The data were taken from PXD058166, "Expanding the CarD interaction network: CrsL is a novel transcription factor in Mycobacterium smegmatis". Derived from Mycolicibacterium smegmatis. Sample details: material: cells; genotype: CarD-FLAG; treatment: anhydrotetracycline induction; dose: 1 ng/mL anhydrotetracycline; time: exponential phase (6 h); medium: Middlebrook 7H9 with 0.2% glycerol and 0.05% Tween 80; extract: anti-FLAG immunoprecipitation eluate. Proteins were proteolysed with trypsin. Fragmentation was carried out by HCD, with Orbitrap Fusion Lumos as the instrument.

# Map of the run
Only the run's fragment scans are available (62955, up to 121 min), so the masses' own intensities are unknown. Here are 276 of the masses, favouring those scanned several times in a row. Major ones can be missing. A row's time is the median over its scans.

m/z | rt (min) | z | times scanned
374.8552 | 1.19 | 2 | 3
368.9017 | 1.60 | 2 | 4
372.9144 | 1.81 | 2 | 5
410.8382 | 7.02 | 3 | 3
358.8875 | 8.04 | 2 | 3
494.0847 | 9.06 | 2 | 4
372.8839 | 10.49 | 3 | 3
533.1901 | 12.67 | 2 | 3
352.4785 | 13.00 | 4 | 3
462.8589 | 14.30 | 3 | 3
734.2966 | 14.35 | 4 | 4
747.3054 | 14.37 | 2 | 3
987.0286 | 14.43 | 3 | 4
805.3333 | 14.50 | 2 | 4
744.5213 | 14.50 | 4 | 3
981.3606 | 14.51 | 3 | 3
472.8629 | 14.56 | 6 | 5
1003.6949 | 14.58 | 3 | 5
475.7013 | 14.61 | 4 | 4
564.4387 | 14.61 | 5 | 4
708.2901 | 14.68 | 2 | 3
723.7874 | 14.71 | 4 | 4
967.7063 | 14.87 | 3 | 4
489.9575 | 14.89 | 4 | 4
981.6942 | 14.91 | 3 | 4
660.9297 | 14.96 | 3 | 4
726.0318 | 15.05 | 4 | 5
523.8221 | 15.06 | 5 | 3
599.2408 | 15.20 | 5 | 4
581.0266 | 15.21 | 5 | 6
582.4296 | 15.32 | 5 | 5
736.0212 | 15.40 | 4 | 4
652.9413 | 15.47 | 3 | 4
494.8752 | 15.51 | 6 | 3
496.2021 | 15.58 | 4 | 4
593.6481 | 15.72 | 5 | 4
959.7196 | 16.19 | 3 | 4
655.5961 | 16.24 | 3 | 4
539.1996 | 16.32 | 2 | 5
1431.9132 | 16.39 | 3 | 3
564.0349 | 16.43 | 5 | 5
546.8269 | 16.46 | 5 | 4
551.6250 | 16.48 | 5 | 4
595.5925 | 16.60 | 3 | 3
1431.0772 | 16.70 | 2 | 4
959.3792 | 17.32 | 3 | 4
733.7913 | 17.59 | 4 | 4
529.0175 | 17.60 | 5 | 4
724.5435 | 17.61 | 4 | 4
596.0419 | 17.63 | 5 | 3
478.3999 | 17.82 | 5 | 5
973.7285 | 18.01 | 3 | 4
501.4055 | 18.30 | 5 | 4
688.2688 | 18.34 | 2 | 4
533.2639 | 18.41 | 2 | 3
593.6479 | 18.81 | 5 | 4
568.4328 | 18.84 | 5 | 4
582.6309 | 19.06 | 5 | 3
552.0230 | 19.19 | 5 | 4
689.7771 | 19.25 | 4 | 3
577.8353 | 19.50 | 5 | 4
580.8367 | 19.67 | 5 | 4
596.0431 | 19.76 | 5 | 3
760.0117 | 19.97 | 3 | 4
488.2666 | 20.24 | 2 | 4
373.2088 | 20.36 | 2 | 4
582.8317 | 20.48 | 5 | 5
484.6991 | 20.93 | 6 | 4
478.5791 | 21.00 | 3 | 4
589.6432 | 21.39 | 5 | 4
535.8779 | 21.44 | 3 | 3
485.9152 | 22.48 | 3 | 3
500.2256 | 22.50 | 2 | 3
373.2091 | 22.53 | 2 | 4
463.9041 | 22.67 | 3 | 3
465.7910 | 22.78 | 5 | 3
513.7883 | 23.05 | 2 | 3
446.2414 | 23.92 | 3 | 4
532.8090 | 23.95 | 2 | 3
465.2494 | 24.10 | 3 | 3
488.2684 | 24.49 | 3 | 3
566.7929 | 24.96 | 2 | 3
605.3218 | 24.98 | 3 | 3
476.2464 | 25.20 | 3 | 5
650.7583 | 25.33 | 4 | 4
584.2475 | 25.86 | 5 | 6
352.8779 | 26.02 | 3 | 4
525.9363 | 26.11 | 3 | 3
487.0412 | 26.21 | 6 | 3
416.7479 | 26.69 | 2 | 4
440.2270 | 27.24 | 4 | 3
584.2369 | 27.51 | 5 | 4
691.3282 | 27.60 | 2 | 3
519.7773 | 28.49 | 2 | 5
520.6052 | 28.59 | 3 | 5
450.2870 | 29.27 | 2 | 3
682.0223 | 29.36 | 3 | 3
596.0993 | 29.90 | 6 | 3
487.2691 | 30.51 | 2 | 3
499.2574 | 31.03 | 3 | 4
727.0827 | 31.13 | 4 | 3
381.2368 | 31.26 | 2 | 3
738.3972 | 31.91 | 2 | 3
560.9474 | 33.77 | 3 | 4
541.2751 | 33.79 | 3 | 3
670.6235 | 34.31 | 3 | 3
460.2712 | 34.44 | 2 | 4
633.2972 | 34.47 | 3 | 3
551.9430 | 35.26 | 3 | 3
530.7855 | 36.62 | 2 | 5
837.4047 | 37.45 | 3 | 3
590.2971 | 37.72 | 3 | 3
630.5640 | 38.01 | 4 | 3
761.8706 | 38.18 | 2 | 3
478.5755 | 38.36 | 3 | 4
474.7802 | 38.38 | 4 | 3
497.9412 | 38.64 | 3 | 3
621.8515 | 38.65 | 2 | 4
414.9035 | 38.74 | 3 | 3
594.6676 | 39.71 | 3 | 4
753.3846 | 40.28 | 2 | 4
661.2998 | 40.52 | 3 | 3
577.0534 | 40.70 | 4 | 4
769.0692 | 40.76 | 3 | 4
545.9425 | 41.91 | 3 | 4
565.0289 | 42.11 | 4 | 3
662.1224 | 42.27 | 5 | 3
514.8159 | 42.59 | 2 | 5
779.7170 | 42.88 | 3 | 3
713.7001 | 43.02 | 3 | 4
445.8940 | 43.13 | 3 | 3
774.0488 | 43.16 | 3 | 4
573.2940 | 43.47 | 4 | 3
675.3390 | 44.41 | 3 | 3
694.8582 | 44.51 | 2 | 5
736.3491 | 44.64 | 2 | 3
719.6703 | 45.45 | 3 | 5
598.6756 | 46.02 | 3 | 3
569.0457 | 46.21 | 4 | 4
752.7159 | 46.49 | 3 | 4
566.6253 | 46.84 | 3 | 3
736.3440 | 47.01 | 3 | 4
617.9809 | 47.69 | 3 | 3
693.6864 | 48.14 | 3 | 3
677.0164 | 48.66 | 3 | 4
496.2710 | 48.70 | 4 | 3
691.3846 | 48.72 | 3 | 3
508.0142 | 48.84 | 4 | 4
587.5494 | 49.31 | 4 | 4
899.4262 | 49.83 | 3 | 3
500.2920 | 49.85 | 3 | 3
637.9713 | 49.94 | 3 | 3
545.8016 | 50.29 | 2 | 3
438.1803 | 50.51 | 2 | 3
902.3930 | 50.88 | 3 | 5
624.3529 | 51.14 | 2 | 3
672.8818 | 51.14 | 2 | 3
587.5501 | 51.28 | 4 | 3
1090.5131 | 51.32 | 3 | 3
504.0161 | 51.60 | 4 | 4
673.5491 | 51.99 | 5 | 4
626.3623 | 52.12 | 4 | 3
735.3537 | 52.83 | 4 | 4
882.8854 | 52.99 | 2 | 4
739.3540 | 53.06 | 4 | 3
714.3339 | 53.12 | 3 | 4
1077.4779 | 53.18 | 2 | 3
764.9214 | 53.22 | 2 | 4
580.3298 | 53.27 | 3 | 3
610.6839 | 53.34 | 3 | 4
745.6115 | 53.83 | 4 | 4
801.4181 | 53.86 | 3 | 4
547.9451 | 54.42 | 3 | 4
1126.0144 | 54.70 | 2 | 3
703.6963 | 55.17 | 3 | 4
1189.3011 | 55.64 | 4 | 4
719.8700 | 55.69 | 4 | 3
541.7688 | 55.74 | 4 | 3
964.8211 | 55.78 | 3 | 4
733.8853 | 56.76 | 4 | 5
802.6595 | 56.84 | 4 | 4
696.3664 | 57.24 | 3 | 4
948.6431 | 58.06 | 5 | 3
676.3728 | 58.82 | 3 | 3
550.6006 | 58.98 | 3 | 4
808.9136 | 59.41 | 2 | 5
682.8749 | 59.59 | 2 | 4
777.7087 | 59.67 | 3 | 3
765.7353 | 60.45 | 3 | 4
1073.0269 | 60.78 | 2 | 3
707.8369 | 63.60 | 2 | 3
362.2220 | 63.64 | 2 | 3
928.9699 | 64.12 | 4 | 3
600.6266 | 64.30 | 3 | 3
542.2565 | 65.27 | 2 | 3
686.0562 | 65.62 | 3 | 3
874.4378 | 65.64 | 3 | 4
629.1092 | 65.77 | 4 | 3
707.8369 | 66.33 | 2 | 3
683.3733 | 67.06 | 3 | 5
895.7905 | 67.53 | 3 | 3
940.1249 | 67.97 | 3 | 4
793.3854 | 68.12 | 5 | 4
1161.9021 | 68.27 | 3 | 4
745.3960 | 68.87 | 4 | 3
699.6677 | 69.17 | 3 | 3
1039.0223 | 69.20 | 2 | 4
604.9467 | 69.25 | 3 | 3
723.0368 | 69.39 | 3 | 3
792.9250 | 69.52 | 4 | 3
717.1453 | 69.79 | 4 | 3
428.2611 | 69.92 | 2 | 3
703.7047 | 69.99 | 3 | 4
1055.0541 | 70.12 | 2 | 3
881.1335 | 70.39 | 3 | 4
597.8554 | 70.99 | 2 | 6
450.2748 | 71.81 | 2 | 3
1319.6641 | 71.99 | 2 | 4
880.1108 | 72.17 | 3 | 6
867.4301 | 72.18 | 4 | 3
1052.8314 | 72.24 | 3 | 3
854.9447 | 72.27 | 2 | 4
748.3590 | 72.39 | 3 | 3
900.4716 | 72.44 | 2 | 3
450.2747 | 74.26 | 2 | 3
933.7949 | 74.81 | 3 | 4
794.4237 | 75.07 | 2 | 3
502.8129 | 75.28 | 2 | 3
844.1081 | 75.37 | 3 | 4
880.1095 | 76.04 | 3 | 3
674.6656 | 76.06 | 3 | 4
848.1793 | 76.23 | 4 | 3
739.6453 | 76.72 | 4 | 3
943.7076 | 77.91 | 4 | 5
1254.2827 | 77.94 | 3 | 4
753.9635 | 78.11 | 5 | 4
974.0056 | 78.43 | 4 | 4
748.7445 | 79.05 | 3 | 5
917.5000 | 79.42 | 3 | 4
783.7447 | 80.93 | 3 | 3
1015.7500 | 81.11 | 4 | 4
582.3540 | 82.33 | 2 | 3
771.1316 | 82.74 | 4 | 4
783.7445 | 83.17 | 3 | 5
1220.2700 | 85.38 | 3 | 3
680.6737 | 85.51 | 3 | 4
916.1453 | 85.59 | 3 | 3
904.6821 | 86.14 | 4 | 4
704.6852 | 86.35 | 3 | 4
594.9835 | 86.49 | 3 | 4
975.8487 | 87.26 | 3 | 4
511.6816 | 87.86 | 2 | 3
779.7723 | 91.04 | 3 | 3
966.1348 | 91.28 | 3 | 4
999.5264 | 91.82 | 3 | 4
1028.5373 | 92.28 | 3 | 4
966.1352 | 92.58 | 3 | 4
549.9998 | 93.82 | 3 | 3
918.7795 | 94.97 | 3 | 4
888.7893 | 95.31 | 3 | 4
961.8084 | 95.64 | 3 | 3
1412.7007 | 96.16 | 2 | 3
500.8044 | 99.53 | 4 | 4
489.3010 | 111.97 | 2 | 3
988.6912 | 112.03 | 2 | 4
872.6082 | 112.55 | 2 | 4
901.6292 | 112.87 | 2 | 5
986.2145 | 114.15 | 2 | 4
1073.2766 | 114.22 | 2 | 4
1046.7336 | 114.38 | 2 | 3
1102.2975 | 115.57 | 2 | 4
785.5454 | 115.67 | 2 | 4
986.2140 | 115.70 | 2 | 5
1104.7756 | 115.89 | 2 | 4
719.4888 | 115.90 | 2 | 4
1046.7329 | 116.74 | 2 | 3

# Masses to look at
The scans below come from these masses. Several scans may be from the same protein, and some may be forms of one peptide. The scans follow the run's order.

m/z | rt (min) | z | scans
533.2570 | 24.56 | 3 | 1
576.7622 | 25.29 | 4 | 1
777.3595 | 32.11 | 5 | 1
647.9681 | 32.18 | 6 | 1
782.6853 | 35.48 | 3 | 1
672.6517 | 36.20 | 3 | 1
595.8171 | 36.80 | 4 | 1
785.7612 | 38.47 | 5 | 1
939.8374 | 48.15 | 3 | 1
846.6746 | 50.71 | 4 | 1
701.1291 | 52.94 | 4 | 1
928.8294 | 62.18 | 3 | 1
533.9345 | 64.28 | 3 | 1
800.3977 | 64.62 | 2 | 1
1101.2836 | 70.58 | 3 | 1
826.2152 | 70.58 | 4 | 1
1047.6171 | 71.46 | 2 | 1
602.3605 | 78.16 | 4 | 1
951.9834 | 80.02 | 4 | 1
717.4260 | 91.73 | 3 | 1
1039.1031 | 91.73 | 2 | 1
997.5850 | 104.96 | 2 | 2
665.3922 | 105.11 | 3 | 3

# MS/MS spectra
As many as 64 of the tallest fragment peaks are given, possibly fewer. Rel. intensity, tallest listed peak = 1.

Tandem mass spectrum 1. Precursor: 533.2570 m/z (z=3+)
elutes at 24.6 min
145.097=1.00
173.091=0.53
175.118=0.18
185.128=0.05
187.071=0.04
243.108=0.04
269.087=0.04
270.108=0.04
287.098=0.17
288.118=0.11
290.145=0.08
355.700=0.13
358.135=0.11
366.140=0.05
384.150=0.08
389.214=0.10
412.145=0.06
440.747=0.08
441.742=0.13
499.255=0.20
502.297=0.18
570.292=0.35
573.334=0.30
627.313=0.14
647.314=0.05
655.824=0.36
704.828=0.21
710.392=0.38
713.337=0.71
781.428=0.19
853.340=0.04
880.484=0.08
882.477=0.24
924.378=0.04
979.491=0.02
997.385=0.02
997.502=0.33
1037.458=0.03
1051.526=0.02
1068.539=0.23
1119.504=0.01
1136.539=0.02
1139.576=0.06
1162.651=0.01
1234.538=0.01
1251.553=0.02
What each peak is: 175.118 is y1 +R; 290.145 is y2 +D; 389.214 is y3 +V; 502.297 is y4 +L; 573.334 is y5 +A; 710.392 is y6 +H; 355.700 is y6^2+; 781.428 is y7 +A; 882.477 is y8 +T; 441.742 is y8^2+; 997.502 is y9 +D; 499.255 is y9^2+; 1068.539 is y10 +A; 1139.576 is y11 +A; 570.292 is y11^2+; 627.313 is y12^2+ +N; 655.824 is y13^2+ +G; 713.337 is y14^2+ +D; 173.091 is b2 +TA; 288.118 is b3 +D; 979.491 is y9-H2O; 647.314 is y13-NH3^2+; 704.828 is y14-NH3^2+; 270.108 is b3-H2O; 145.097 is a2; 185.128 is internal AL; 187.071 is internal AD; 243.108 is internal GNA; 287.098 is internal DGN; 358.135 is internal ADGN
Shortlist:
1. TADGNAADTAHALVDR (prob. 99%)
Source protein: Fatty acid synthase (MSMEI_4637, I7GCU8)

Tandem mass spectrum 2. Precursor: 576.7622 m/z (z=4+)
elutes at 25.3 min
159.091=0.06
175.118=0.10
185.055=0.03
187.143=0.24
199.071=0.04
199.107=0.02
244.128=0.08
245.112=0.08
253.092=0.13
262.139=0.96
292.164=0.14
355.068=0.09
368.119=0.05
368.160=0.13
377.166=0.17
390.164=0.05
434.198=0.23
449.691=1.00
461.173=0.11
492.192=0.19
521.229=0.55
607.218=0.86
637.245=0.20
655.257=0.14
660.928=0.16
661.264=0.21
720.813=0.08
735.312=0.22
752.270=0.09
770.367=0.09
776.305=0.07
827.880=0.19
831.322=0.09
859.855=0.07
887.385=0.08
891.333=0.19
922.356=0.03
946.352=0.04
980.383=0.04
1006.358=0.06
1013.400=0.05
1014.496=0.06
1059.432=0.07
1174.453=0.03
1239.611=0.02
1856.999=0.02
What each peak is: 175.118 is y1 +R; 434.198 is y4 +GSD; 521.229 is y5 +S; 1014.496 is b8; 1239.611 is b11 +PAG; 770.367 is b13^2+ +WN; 827.880 is b14^2+ +D; 187.143 is a2; 159.091 is immonium W
Shortlist:
1. TIYEHDRVPAGWNDESGSDR (prob. 90%)
Source protein: Fatty acid synthase (MSMEI_4637, I7GCU8)

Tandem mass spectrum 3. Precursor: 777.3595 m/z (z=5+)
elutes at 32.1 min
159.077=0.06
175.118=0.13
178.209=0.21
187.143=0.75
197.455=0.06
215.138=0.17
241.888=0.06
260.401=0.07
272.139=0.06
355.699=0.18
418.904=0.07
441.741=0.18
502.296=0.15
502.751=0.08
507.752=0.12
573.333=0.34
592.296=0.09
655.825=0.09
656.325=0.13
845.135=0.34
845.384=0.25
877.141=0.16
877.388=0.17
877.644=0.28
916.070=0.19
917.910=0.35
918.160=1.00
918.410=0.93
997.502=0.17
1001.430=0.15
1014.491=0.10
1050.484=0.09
Against scan 1, the neutral mass is about 2285.01 Da heavier. Recurring here: that scan's y1, y4, y5, y6^2+, y8^2+, y9 and y13^2+.
What each peak is: 175.118 is y1 +R; 502.296 is y4 +LVD; 573.333 is y5 +A; 355.699 is y6^2+ +H; 441.741 is y8^2+ +TA; 997.502 is y9 +D; 655.825 is y13^2+; 1050.484 is y21^2+; 215.138 is b2 +TI; 1014.491 is b8; 507.752 is b8^2+; 877.388 is b24^3+; 187.143 is a2; 656.325 is y13^2+ isotope
Shortlist:
1. TIYEHDRVPAGWNDESGSDRTADGNAADTAHALVDR (prob. 90%)
Source protein: Fatty acid synthase (MSMEI_4637, I7GCU8)

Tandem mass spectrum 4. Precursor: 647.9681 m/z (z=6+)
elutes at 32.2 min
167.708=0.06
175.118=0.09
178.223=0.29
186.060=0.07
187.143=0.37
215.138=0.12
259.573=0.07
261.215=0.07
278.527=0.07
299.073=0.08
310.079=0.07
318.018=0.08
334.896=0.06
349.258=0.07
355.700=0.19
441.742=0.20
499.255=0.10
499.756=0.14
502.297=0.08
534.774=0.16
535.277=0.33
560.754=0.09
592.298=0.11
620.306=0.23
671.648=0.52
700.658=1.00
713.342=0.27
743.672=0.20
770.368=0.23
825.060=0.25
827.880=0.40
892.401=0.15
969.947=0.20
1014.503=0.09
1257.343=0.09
The same neutral mass as scan 3, at another charge and at about the same time. Shared peaks include that scan's b2, b8, y1, y4, y6^2+ and y8^2+.
What each peak is: 175.118 is y1 +R; 502.297 is y4 +LVD; 355.700 is y6^2+ +HA; 441.742 is y8^2+ +TA; 499.255 is y9^2+ +D; 534.774 is y10^2+ +A; 671.648 is y20^3+; 700.658 is y21^3+ +S; 743.672 is y22^3+ +E; 215.138 is b2 +TI; 1014.503 is b8; 620.306 is b11^2+ +PAG; 713.342 is b12^2+ +W; 770.368 is b13^2+ +N; 827.880 is b14^2+ +D; 892.401 is b15^2+ +E; 969.947 is y19-NH3^2+; 187.143 is a2
Shortlist:
1. TIYEHDRVPAGWNDESGSDRTADGNAADTAHALVDR (prob. 90%)
Source protein: Fatty acid synthase (MSMEI_4637, I7GCU8)

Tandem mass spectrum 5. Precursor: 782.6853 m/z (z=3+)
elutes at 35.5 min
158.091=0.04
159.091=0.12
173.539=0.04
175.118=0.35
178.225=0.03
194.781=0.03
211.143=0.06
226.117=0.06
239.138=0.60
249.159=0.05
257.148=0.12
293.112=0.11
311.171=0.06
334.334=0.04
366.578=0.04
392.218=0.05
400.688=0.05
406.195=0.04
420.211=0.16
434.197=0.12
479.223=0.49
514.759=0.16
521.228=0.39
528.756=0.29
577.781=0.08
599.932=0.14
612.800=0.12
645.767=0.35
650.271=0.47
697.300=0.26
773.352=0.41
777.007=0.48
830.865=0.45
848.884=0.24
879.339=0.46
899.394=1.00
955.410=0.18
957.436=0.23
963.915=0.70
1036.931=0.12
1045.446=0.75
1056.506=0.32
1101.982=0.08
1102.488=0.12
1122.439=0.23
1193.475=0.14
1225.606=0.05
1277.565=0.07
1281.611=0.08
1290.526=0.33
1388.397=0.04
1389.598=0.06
Relative to scan 2, this peptide measures about 42.01 Da heavier. Shared peaks include that scan's y1, y4 and y5. Shifted by that mass, divided by the ion's charge: scan 2's b8 to 1056.506, b11 to 1281.611, b14^2+ to 848.884.
What each peak is: 175.118 is y1 +R; 434.197 is y4 +GSD; 521.228 is y5 +S; 650.271 is y6 +E; 879.339 is y8 +ND; 1122.439 is y10 +GW; 1193.475 is y11 +A; 1290.526 is y12 +P; 645.767 is y12^2+; 1389.598 is y13 +V; 773.352 is y14^2+ +R; 830.865 is y15^2+ +D; 899.394 is y16^2+ +H; 963.915 is y17^2+ +E; 1045.446 is y18^2+ +Y; 697.300 is y18^3+; 1101.982 is y19^2+ +I; 257.148 is b2 +[Acetyl]-TI; 420.211 is b3 +Y; 957.436 is b7; 479.223 is b7^2+; 1056.506 is b8 +V; 528.756 is b8^2+; 612.800 is b10^2+ +PA; 1281.611 is b11 +G; 848.884 is b14^2+ +WND; 158.091 is y1-NH3; 955.410 is y17-NH3^2+; 1036.931 is y18-NH3^2+; 239.138 is b2-H2O; 392.218 is a3; 777.007 is precursor-NH3^3+; 226.117 is internal PAG; 293.112 is internal YE; 406.195 is internal IYE; 159.091 is immonium W; 1102.488 is y19^2+ isotope
Shortlist:
1. [Acetyl]-TIYEHDRVPAGWNDESGSDR (prob. 99%)
Source protein: Fatty acid synthase (MSMEI_4637, I7GCU8)

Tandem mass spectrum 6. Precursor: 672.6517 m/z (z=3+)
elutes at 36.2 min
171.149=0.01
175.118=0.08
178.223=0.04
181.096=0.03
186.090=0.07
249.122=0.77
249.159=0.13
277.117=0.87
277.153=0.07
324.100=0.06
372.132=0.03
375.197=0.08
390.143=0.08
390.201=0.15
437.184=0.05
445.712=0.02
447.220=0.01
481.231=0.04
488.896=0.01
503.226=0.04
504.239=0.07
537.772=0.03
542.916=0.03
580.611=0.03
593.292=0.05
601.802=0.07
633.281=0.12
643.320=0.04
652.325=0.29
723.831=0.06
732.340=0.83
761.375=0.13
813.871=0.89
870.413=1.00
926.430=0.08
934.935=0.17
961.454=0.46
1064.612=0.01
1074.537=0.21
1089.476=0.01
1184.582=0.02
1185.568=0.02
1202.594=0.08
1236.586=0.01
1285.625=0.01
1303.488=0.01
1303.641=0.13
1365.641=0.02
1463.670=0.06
What each peak is: 175.118 is y1 +R; 375.197 is y3 +AE; 504.239 is y4 +E; 633.281 is y5 +E; 761.375 is y6 +K; 445.712 is y7^2+ +E; 961.454 is y8 +A; 481.231 is y8^2+; 1074.537 is y9 +I; 537.772 is y9^2+; 1202.594 is y10 +Q; 601.802 is y10^2+; 1303.641 is y11 +T; 652.325 is y11^2+; 1463.670 is y12 +C[Carbamidomethyl]; 732.340 is y12^2+; 813.871 is y13^2+ +Y; 542.916 is y13^3+; 870.413 is y14^2+ +L; 580.611 is y14^3+; 934.935 is y15^2+ +E; 277.117 is b2 +FE; 390.201 is b3 +L; 1184.582 is y10-H2O; 1185.568 is y10-NH3; 593.292 is y10-NH3^2+; 1285.625 is y11-H2O; 643.320 is y11-H2O^2+; 723.831 is y12-NH3^2+; 1365.641 is b11-H2O; 249.122 is a2; 249.159 is internal LY-CO; 277.153 is internal LY; 324.100 is internal YC[Carbamidomethyl]; 372.132 is internal C[Carbamidomethyl]TQ-H2O; 390.143 is internal C[Carbamidomethyl]TQ; 437.184 is internal LYC[Carbamidomethyl]; 503.226 is internal C[Carbamidomethyl]TQI
Shortlist:
1. FELYC[Carbamidomethyl]TQIAEKEEAER (prob. 99%)
Source protein: Fatty acid synthase (MSMEI_4637, I7GCU8)

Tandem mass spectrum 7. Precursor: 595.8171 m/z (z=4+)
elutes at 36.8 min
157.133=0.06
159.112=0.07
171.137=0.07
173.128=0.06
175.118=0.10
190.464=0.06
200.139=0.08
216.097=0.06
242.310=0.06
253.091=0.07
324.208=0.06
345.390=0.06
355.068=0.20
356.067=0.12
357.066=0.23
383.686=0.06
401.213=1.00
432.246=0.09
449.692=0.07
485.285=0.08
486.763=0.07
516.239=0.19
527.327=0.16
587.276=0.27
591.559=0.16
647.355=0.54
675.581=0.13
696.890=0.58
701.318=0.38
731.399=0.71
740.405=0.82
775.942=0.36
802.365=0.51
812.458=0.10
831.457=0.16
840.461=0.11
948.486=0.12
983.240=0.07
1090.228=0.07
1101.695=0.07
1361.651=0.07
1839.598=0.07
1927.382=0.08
What each peak is: 175.118 is y1 +R; 401.213 is y3 +PE; 516.239 is y4 +D; 587.276 is y5 +A; 701.318 is y6 +N; 802.365 is y7 +T; 527.327 is b5; 812.458 is b8 +LGD; 647.355 is b12^2+; 696.890 is b13^2+ +V; 740.405 is b14^2+ +S; 840.461 is b16^2+ +VT; 731.399 is b14-H2O^2+; 831.457 is b16-H2O^2+; 591.559 is precursor-NH3^4+; 216.097 is internal TN
Shortlist:
1. RGITVLGDRPPMVSVTNADPER (prob. 99%)
Source protein: Fatty acid synthase (MSMEI_4637, I7GCU8)

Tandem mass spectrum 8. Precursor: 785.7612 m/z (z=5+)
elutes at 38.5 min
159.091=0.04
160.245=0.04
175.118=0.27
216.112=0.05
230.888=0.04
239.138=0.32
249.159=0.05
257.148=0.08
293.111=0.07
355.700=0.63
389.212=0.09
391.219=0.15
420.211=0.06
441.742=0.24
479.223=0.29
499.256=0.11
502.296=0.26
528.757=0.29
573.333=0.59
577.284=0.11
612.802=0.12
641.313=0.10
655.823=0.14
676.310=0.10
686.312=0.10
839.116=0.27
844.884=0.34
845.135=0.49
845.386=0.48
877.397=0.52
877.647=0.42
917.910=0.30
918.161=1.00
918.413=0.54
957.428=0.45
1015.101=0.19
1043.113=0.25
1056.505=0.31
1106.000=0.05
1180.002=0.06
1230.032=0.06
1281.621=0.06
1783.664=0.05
Against scan 4, this peptide measures about 42.00 Da heavier. Recurring here: scan 4's y1, y4, y6^2+, y8^2+ and y9^2+. Shifted by that mass, divided by the ion's charge: that scan's b2 to 257.148, b8 to 1056.505, b11^2+ to 641.313.
What each peak is: 175.118 is y1 +R; 389.212 is y3 +VD; 502.296 is y4 +L; 573.333 is y5 +A; 355.700 is y6^2+ +H; 391.219 is y7^2+ +A; 441.742 is y8^2+ +T; 499.256 is y9^2+ +D; 655.823 is y13^2+; 257.148 is b2 +[Acetyl]-TI; 420.211 is b3 +Y; 686.312 is b5 +EH; 479.223 is b7^2+ +DR; 1056.505 is b8 +V; 528.757 is b8^2+; 577.284 is b9^2+ +P; 612.802 is b10^2+ +A; 1281.621 is b11 +G; 641.313 is b11^2+; 1015.101 is b28^3+; 1106.000 is y22-H2O^2+; 239.138 is b2-H2O; 293.111 is internal YE; 159.091 is immonium W
Shortlist:
1. [Acetyl]-TIYEHDRVPAGWNDESGSDRTADGNAADTAHALVDR (prob. 90%)
Source protein: Fatty acid synthase (MSMEI_4637, I7GCU8)

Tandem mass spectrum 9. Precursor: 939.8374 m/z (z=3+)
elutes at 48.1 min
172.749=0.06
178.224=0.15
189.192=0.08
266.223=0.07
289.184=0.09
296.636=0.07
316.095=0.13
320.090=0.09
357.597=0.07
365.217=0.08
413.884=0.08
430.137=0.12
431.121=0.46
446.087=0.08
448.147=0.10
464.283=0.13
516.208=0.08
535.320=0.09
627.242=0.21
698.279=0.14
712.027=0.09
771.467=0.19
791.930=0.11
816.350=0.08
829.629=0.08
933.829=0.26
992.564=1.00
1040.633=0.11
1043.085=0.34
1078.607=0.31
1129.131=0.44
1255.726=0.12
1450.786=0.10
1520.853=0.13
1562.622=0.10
What each peak is: 289.184 is y3 +AAK; 771.467 is y8; 1040.633 is y11 +GVL; 1255.726 is y13 +SQ; 1520.853 is y16 +AGH; 992.564 is y21^2+; 1043.085 is y22^2+ +T; 1078.607 is y23^2+ +A; 1129.131 is y24^2+ +T; 448.147 is b4; 316.095 is b3-NH3; 430.137 is b4-H2O; 431.121 is b4-NH3; 816.350 is b8-H2O; 933.829 is precursor-H2O^3+; 320.090 is internal GM[Oxidation]D; 365.217 is internal PPVA; 464.283 is internal PPVAV; 535.320 is internal PPVAVA
Shortlist:
1. QGM[Oxidation]DLTATPPVAVAGHSQGVLAVQALAAK (prob. 90%)
Source protein: Fatty acid synthase (MSMEI_4637, I7GCU8)

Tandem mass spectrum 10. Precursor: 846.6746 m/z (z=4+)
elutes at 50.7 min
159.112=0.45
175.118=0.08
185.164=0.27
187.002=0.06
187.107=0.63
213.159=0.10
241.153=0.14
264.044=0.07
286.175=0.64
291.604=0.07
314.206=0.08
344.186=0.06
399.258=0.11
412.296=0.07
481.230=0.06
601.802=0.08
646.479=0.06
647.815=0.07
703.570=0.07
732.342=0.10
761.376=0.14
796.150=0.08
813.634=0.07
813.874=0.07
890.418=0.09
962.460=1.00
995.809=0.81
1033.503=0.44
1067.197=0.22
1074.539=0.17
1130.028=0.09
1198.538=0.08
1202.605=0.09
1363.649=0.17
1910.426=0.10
Compared with scan 6, this peptide measures about 1367.74 Da heavier. Shared peaks include scan 6's y1, y6, y8^2+, y9, y10, y10^2+, y12^2+ and y13^2+.
What each peak is: 175.118 is y1 +R; 761.376 is y6; 890.418 is y7 +E; 481.230 is y8^2+ +A; 1074.539 is y9 +I; 1202.605 is y10 +Q; 601.802 is y10^2+; 732.342 is y12^2+ +C[Carbamidomethyl]T; 813.874 is y13^2+ +Y; 1130.028 is y18^2+; 1363.649 is y22^2+; 995.809 is y25^3+ +TGT; 1033.503 is y26^3+ +I; 187.107 is b2 +SV; 286.175 is b3 +V; 399.258 is b4 +I; 159.112 is a2; 185.164 is internal VI-CO; 213.159 is internal VI; 314.206 is internal VIT
Shortlist:
1. SVVITGTPEQLSRFELYC[Carbamidomethyl]TQIAEKEEAER (prob. 90%)
Source protein: Fatty acid synthase (MSMEI_4637, I7GCU8)

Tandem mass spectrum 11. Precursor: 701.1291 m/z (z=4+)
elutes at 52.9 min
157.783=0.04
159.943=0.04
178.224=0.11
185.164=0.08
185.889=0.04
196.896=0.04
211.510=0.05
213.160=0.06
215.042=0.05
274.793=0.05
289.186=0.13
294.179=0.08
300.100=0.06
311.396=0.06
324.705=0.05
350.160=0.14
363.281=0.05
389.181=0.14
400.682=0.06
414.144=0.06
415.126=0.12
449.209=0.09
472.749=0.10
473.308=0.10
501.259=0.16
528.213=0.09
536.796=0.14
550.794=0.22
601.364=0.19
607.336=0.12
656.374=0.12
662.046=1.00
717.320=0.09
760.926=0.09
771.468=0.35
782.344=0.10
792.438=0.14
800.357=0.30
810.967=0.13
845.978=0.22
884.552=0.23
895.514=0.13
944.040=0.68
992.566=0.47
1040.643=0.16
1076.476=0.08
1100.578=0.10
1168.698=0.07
Relative to scan 9, this peptide measures about 16.00 Da lighter. Recurring here: scan 9's y3, y8, y11 and y21^2+.
What each peak is: 289.186 is y3 +AAK; 473.308 is y5 +AL; 601.364 is y6 +Q; 771.468 is y8 +AV; 884.552 is y9 +L; 1040.643 is y11 +GV; 1168.698 is y12 +Q; 760.926 is y16^2+; 845.978 is y18^2+ +AV; 895.514 is y19^2+ +V; 944.040 is y20^2+ +P; 992.566 is y21^2+ +P; 662.046 is y21^3+; 717.320 is b7; 300.100 is b3-NH3; 414.144 is b4-H2O; 415.126 is b4-NH3; 528.213 is b5-NH3; 800.357 is b8-H2O; 185.164 is internal VL-CO; 213.160 is internal VL; 294.179 is internal PPV
Shortlist:
1. QGMDLTATPPVAVAGHSQGVLAVQALAAK (prob. 90%)
Source protein: Fatty acid synthase (MSMEI_4637, I7GCU8)

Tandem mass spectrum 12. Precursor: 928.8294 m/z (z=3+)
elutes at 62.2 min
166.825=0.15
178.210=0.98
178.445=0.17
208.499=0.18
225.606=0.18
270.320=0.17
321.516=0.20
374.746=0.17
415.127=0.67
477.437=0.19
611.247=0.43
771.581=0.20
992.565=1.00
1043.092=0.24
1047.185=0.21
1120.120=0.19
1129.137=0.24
Compared with scan 9, the neutral mass is about 33.02 Da lighter. Shared peaks include scan 9's y21^2+, y22^2+ and y24^2+. Shifted by that mass: scan 9's b4 to 415.127.
What each peak is: 992.565 is y21^2+; 1043.092 is y22^2+ +T; 1129.137 is y24^2+ +TA; 415.127 is b4; 1120.120 is y24-H2O^2+; 611.247 is b6-H2O
Shortlist:
1. [Gln->pyro-Glu]-QGMDLTATPPVAVAGHSQGVLAVQALAAK (prob. 60%)
Source protein: Fatty acid synthase (MSMEI_4637, I7GCU8), if the peptide is right

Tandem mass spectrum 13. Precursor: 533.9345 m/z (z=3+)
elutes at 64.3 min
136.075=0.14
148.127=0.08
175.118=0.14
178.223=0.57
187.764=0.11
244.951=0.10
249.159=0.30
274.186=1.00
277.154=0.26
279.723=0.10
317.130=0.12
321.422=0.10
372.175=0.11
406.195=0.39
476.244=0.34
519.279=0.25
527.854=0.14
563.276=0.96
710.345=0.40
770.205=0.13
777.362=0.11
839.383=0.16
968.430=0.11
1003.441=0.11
What each peak is: 175.118 is y1 +R; 274.186 is y2 +V; 476.244 is y4 +SD; 563.276 is y5 +S; 710.345 is y6 +F; 839.383 is y7 +E; 968.430 is y8 +E; 277.154 is b2 +IY; 406.195 is b3 +E; 519.279 is b4 +L; 249.159 is a2; 372.175 is internal LEE; 136.075 is immonium Y
Shortlist:
1. IYELLEEFSSDVR (prob. 99%)
Source protein: Fatty acid synthase (MSMEI_4637, I7GCU8)

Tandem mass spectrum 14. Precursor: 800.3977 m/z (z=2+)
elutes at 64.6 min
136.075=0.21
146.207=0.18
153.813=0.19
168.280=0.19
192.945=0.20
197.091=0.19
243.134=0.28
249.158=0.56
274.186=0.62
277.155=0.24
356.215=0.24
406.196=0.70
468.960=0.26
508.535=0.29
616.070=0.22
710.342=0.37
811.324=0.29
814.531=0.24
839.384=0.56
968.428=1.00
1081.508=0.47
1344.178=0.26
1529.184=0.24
The same neutral mass as scan 13, in a different charge state and at about the same time. Shared peaks include that scan's b2, b3, y2, y6, y7 and y8.
What each peak is: 274.186 is y2 +VR; 710.342 is y6; 839.384 is y7 +E; 968.428 is y8 +E; 1081.508 is y9 +L; 277.155 is b2 +IY; 406.196 is b3 +E; 249.158 is a2; 243.134 is internal EL; 356.215 is internal ELL; 136.075 is immonium Y
Shortlist:
1. IYELLEEFSSDVR (prob. 99%)
Source protein: Fatty acid synthase (MSMEI_4637, I7GCU8)

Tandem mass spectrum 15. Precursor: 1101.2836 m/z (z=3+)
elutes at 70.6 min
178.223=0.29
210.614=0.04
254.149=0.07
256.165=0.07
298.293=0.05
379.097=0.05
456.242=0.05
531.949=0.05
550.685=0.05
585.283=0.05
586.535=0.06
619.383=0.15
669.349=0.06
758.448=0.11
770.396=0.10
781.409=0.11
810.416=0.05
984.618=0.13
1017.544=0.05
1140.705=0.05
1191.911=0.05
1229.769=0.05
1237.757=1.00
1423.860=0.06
What each peak is: 758.448 is y7; 984.618 is y9 +LL; 1140.705 is y11 +GV; 1237.757 is y12 +P; 619.383 is y12^2+; 1423.860 is y14 +SV; 256.165 is b3 +ALA; 456.242 is b5 +AE; 585.283 is b6 +E; 781.409 is b8 +PV; 810.416 is b16-H2O^2+; 254.149 is internal VPG; 669.349 is internal PSDKQL
Shortlist:
1. ALAAEEPVPSDKQLTSAAVSVPGVLLTQIAAVR (prob. 90%)
Source protein: Fatty acid synthase (MSMEI_4637, I7GCU8)

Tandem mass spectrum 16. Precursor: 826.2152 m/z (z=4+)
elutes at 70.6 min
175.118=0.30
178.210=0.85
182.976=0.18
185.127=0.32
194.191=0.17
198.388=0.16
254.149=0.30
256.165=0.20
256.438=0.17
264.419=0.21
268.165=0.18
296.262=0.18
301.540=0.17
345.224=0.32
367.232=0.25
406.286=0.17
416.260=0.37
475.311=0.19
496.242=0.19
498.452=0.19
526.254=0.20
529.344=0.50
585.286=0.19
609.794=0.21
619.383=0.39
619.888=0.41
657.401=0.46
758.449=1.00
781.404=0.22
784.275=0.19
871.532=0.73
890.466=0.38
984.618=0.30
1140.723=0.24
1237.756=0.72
Same neutral mass as scan 15, in a different charge state and at about the same time. Shared peaks include that scan's b3, b6, b8, y7, y9, y12 and y12^2+.
What each peak is: 175.118 is y1 +R; 345.224 is y3 +AV; 416.260 is y4 +A; 529.344 is y5 +I; 657.401 is y6 +Q; 758.449 is y7 +T; 871.532 is y8 +L; 984.618 is y9 +L; 1237.756 is y12 +PGV; 619.383 is y12^2+; 185.127 is b2 +AL; 256.165 is b3 +A; 585.286 is b6 +AEE; 781.404 is b8 +PV; 254.149 is internal VPG; 367.232 is internal PGVL; 496.242 is internal PVPSD; 619.888 is y12^2+ isotope
Shortlist:
1. ALAAEEPVPSDKQLTSAAVSVPGVLLTQIAAVR (prob. 90%)
Source protein: Fatty acid synthase (MSMEI_4637, I7GCU8)

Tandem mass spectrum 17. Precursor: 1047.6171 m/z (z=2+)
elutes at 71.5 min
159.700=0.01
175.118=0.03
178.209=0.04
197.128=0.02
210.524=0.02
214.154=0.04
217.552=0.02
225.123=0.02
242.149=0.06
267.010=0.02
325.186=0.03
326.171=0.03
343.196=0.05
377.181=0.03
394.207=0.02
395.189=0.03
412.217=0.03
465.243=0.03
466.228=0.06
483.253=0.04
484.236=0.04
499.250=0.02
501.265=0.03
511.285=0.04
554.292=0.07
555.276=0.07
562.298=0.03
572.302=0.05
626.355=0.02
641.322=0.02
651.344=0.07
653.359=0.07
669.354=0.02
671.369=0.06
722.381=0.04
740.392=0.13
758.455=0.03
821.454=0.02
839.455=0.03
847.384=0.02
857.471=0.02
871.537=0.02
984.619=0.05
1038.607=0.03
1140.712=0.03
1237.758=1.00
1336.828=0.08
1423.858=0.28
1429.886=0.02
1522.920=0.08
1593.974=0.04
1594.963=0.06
Relative to scan 15, this peptide measures about 1207.61 Da lighter. The peaks in common include scan 15's y7, y9, y11, y12 and y14.
What each peak is: 175.118 is y1 +R; 758.455 is y7; 871.537 is y8 +L; 984.619 is y9 +L; 1140.712 is y11 +GV; 1237.758 is y12 +P; 1336.828 is y13 +V; 1423.858 is y14 +S; 1522.920 is y15 +V; 1593.974 is y16 +A; 242.149 is b2 +QL; 343.196 is b3 +T; 501.265 is b5 +SA; 572.302 is b6 +A; 671.369 is b7 +V; 857.471 is b9 +SV; 225.123 is b2-NH3; 325.186 is b3-H2O; 326.171 is b3-NH3; 412.217 is b4-H2O; 483.253 is b5-H2O; 484.236 is b5-NH3; 554.292 is b6-H2O; 555.276 is b6-NH3; 653.359 is b7-H2O; 740.392 is b8-H2O; 839.455 is b9-H2O; 214.154 is a2; 1038.607 is precursor-H2O^2+; 197.128 is internal VP
Shortlist:
1. QLTSAAVSVPGVLLTQIAAVR (prob. 99%)
Source protein: Fatty acid synthase (MSMEI_4637, I7GCU8)

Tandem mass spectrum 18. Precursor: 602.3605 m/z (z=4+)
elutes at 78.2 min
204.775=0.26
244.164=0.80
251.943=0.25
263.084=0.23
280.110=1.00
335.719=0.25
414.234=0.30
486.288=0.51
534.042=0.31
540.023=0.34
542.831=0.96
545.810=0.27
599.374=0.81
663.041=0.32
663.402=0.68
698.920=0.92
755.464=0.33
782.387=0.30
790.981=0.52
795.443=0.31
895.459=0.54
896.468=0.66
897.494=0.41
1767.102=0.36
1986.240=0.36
What each peak is: 486.288 is y10^2+; 542.831 is y11^2+ +I; 599.374 is y12^2+ +L; 663.402 is y13^2+ +Q; 698.920 is y14^2+ +A; 755.464 is y15^2+ +L; 790.981 is y16^2+ +A; 897.494 is b9; 414.234 is internal AKDV
Shortlist:
1. GAKDVELLALAQLIGAAGTLVARR (prob. 90%)
Source protein: Fatty acid synthase (MSMEI_4637, I7GCU8)

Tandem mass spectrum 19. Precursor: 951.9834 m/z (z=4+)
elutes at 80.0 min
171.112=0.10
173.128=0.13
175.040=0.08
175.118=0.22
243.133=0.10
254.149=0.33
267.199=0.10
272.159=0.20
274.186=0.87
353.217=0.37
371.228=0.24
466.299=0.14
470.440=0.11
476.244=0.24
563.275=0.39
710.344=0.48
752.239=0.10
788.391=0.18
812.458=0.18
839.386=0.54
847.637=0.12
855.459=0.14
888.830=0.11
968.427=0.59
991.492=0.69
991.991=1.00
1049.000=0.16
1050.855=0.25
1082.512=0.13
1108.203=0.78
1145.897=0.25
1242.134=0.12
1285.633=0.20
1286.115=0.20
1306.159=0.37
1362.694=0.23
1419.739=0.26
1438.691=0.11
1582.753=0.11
Against scan 13, the neutral mass is about 2205.12 Da heavier. Shared peaks include scan 13's y1, y2, y4, y5, y6, y7 and y8.
What each peak is: 175.118 is y1 +R; 274.186 is y2 +V; 476.244 is y4 +SD; 563.275 is y5 +S; 710.344 is y6 +F; 839.386 is y7 +E; 968.427 is y8 +E; 991.492 is y16^2+; 1049.000 is y17^2+ +D; 171.112 is b2 +GI; 272.159 is b3 +T; 371.228 is b4 +V; 812.458 is b8; 1306.159 is b24^2+; 1362.694 is b25^2+ +L; 1582.753 is y13-NH3; 254.149 is b3-H2O; 353.217 is b4-H2O; 466.299 is b5-H2O; 243.133 is internal EL; 788.391 is internal PERIYE; 991.991 is y16^2+ isotope
Shortlist:
1. GITVLGDRPPMVSVTNADPERIYELLEEFSSDVR (prob. 90%)
Source protein: Fatty acid synthase (MSMEI_4637, I7GCU8)

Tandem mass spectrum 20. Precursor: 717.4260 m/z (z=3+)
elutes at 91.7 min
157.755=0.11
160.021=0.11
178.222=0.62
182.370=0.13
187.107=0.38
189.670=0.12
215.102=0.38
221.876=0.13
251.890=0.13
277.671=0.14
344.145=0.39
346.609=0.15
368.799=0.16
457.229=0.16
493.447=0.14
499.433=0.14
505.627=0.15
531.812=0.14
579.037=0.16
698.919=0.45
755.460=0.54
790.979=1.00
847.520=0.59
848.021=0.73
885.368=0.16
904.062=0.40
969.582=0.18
Compared with scan 18, the neutral mass is about 256.16 Da lighter. Recurring here: scan 18's y14^2+, y15^2+ and y16^2+.
What each peak is: 698.919 is y14^2+; 755.460 is y15^2+ +L; 790.979 is y16^2+ +A; 847.520 is y17^2+ +L; 904.062 is y18^2+ +L; 215.102 is b2 +DV; 344.145 is b3 +E; 457.229 is b4 +L; 187.107 is a2; 848.021 is y17^2+ isotope
Shortlist:
1. DVELLALAQLIGAAGTLVARR (prob. 90%)
Source protein: Fatty acid synthase (MSMEI_4637, I7GCU8)

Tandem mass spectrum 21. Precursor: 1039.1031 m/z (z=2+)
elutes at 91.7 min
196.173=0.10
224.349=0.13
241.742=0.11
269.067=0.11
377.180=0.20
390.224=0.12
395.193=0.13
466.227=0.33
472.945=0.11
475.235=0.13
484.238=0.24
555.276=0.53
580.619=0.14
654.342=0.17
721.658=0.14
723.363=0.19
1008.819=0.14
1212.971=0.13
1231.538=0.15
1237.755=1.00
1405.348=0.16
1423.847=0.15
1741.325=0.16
Compared with scan 17, the neutral mass is about 17.03 Da lighter. Shared peaks include that scan's y12 and y14. Moved by the same mass: scan 17's b5 to 484.238, b6 to 555.276, b7 to 654.342.
What each peak is: 1237.755 is y12; 1423.847 is y14 +SV; 484.238 is b5; 555.276 is b6 +A; 654.342 is b7 +V; 395.193 is b4-H2O; 466.227 is b5-H2O; 723.363 is b8-H2O
Shortlist:
1. [Gln->pyro-Glu]-QLTSAAVSVPGVLLTQIAAVR (prob. 60%)
Source protein: Fatty acid synthase (MSMEI_4637, I7GCU8), if the peptide is right

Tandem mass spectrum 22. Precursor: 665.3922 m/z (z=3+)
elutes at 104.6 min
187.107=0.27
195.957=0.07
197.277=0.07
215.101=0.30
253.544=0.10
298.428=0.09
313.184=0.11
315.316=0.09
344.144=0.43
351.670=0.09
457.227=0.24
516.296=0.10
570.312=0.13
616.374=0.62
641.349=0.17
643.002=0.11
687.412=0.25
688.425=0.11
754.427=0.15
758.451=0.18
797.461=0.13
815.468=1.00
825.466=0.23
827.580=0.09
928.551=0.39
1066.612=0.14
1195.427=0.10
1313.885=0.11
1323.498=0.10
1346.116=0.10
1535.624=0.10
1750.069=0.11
Against scan 20, the neutral mass is about 156.10 Da lighter. The peaks in common include that scan's b2, b3 and b4.
What each peak is: 616.374 is y6; 687.412 is y7 +A; 758.451 is y8 +A; 815.468 is y9 +G; 928.551 is y10 +I; 215.101 is b2 +DV; 344.144 is b3 +E; 457.227 is b4 +L; 570.312 is b5 +L; 641.349 is b6 +A; 754.427 is b7 +L; 825.466 is b8 +A; 1066.612 is b10 +QL; 797.461 is y9-H2O; 187.107 is a2; 313.184 is internal LAQ
Shortlist:
1. DVELLALAQLIGAAGTLVAR (prob. 99%)
Source protein: Fatty acid synthase (MSMEI_4637, I7GCU8)

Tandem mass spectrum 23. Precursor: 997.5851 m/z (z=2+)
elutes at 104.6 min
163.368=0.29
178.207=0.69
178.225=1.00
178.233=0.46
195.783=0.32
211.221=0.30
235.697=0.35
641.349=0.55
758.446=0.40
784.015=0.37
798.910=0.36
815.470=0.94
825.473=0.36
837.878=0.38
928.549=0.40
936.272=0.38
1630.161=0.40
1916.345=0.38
Same neutral mass as scan 22, in a different charge state and at about the same time. Shared peaks include that scan's b6, b8, y8, y9 and y10.
What each peak is: 758.446 is y8; 815.470 is y9 +G; 928.549 is y10 +I; 641.349 is b6; 825.473 is b8 +LA
Shortlist:
1. DVELLALAQLIGAAGTLVAR (prob. 90%)
Source protein: Fatty acid synthase (MSMEI_4637, I7GCU8)

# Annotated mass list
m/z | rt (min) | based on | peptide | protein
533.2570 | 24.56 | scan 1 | TADGNAADTAHALVDR | Fatty acid synthase (I7GCU8)
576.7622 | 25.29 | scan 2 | TIYEHDRVPAGWNDESGSDR | Fatty acid synthase (I7GCU8)
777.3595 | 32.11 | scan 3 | TIYEHDRVPAGWNDESGSDRTADGNAADTAHALVDR | Fatty acid synthase (I7GCU8)
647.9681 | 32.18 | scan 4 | TIYEHDRVPAGWNDESGSDRTADGNAADTAHALVDR | Fatty acid synthase (I7GCU8)
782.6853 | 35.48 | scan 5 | [Acetyl]-TIYEHDRVPAGWNDESGSDR | Fatty acid synthase (I7GCU8)
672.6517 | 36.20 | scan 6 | FELYC[Carbamidomethyl]TQIAEKEEAER | Fatty acid synthase (I7GCU8)
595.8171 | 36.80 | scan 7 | RGITVLGDRPPMVSVTNADPER | Fatty acid synthase (I7GCU8)
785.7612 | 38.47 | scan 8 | [Acetyl]-TIYEHDRVPAGWNDESGSDRTADGNAADTAHALVDR | Fatty acid synthase (I7GCU8)
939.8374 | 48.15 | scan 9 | QGM[Oxidation]DLTATPPVAVAGHSQGVLAVQALAAK | Fatty acid synthase (I7GCU8)
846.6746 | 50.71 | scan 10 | SVVITGTPEQLSRFELYC[Carbamidomethyl]TQIAEKEEAER | Fatty acid synthase (I7GCU8)
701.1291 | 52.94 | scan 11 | QGMDLTATPPVAVAGHSQGVLAVQALAAK | Fatty acid synthase (I7GCU8)
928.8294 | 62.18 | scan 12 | [Gln->pyro-Glu]-QGMDLTATPPVAVAGHSQGVLAVQALAAK (uncertain) | Fatty acid synthase (I7GCU8), if the peptide is right
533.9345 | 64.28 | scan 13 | IYELLEEFSSDVR | Fatty acid synthase (I7GCU8)
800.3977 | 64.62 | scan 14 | IYELLEEFSSDVR | Fatty acid synthase (I7GCU8)
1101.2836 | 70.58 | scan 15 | ALAAEEPVPSDKQLTSAAVSVPGVLLTQIAAVR | Fatty acid synthase (I7GCU8)
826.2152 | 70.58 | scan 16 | ALAAEEPVPSDKQLTSAAVSVPGVLLTQIAAVR | Fatty acid synthase (I7GCU8)
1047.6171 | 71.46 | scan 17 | QLTSAAVSVPGVLLTQIAAVR | Fatty acid synthase (I7GCU8)
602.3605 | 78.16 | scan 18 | GAKDVELLALAQLIGAAGTLVARR | Fatty acid synthase (I7GCU8)
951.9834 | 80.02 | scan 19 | GITVLGDRPPMVSVTNADPERIYELLEEFSSDVR | Fatty acid synthase (I7GCU8)
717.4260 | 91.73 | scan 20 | DVELLALAQLIGAAGTLVARR | Fatty acid synthase (I7GCU8)
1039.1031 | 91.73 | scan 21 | [Gln->pyro-Glu]-QLTSAAVSVPGVLLTQIAAVR (uncertain) | Fatty acid synthase (I7GCU8), if the peptide is right
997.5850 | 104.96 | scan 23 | DVELLALAQLIGAAGTLVAR | Fatty acid synthase (I7GCU8)
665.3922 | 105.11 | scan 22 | DVELLALAQLIGAAGTLVAR | Fatty acid synthase (I7GCU8)

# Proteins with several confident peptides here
- Scans 1, 2, 3, 4, 5, 6, 7, 8, 9, 10, 11, 13, 14, 15, 16, 17, 18, 19, 20, 22 and 23: 14 peptides of Fatty acid synthase (MSMEI_4637, I7GCU8). These scans cover residues 2-37, 106-138, 143-230 and 245-273 of its 3089 residues. Scans 12 and 21 may belong here too.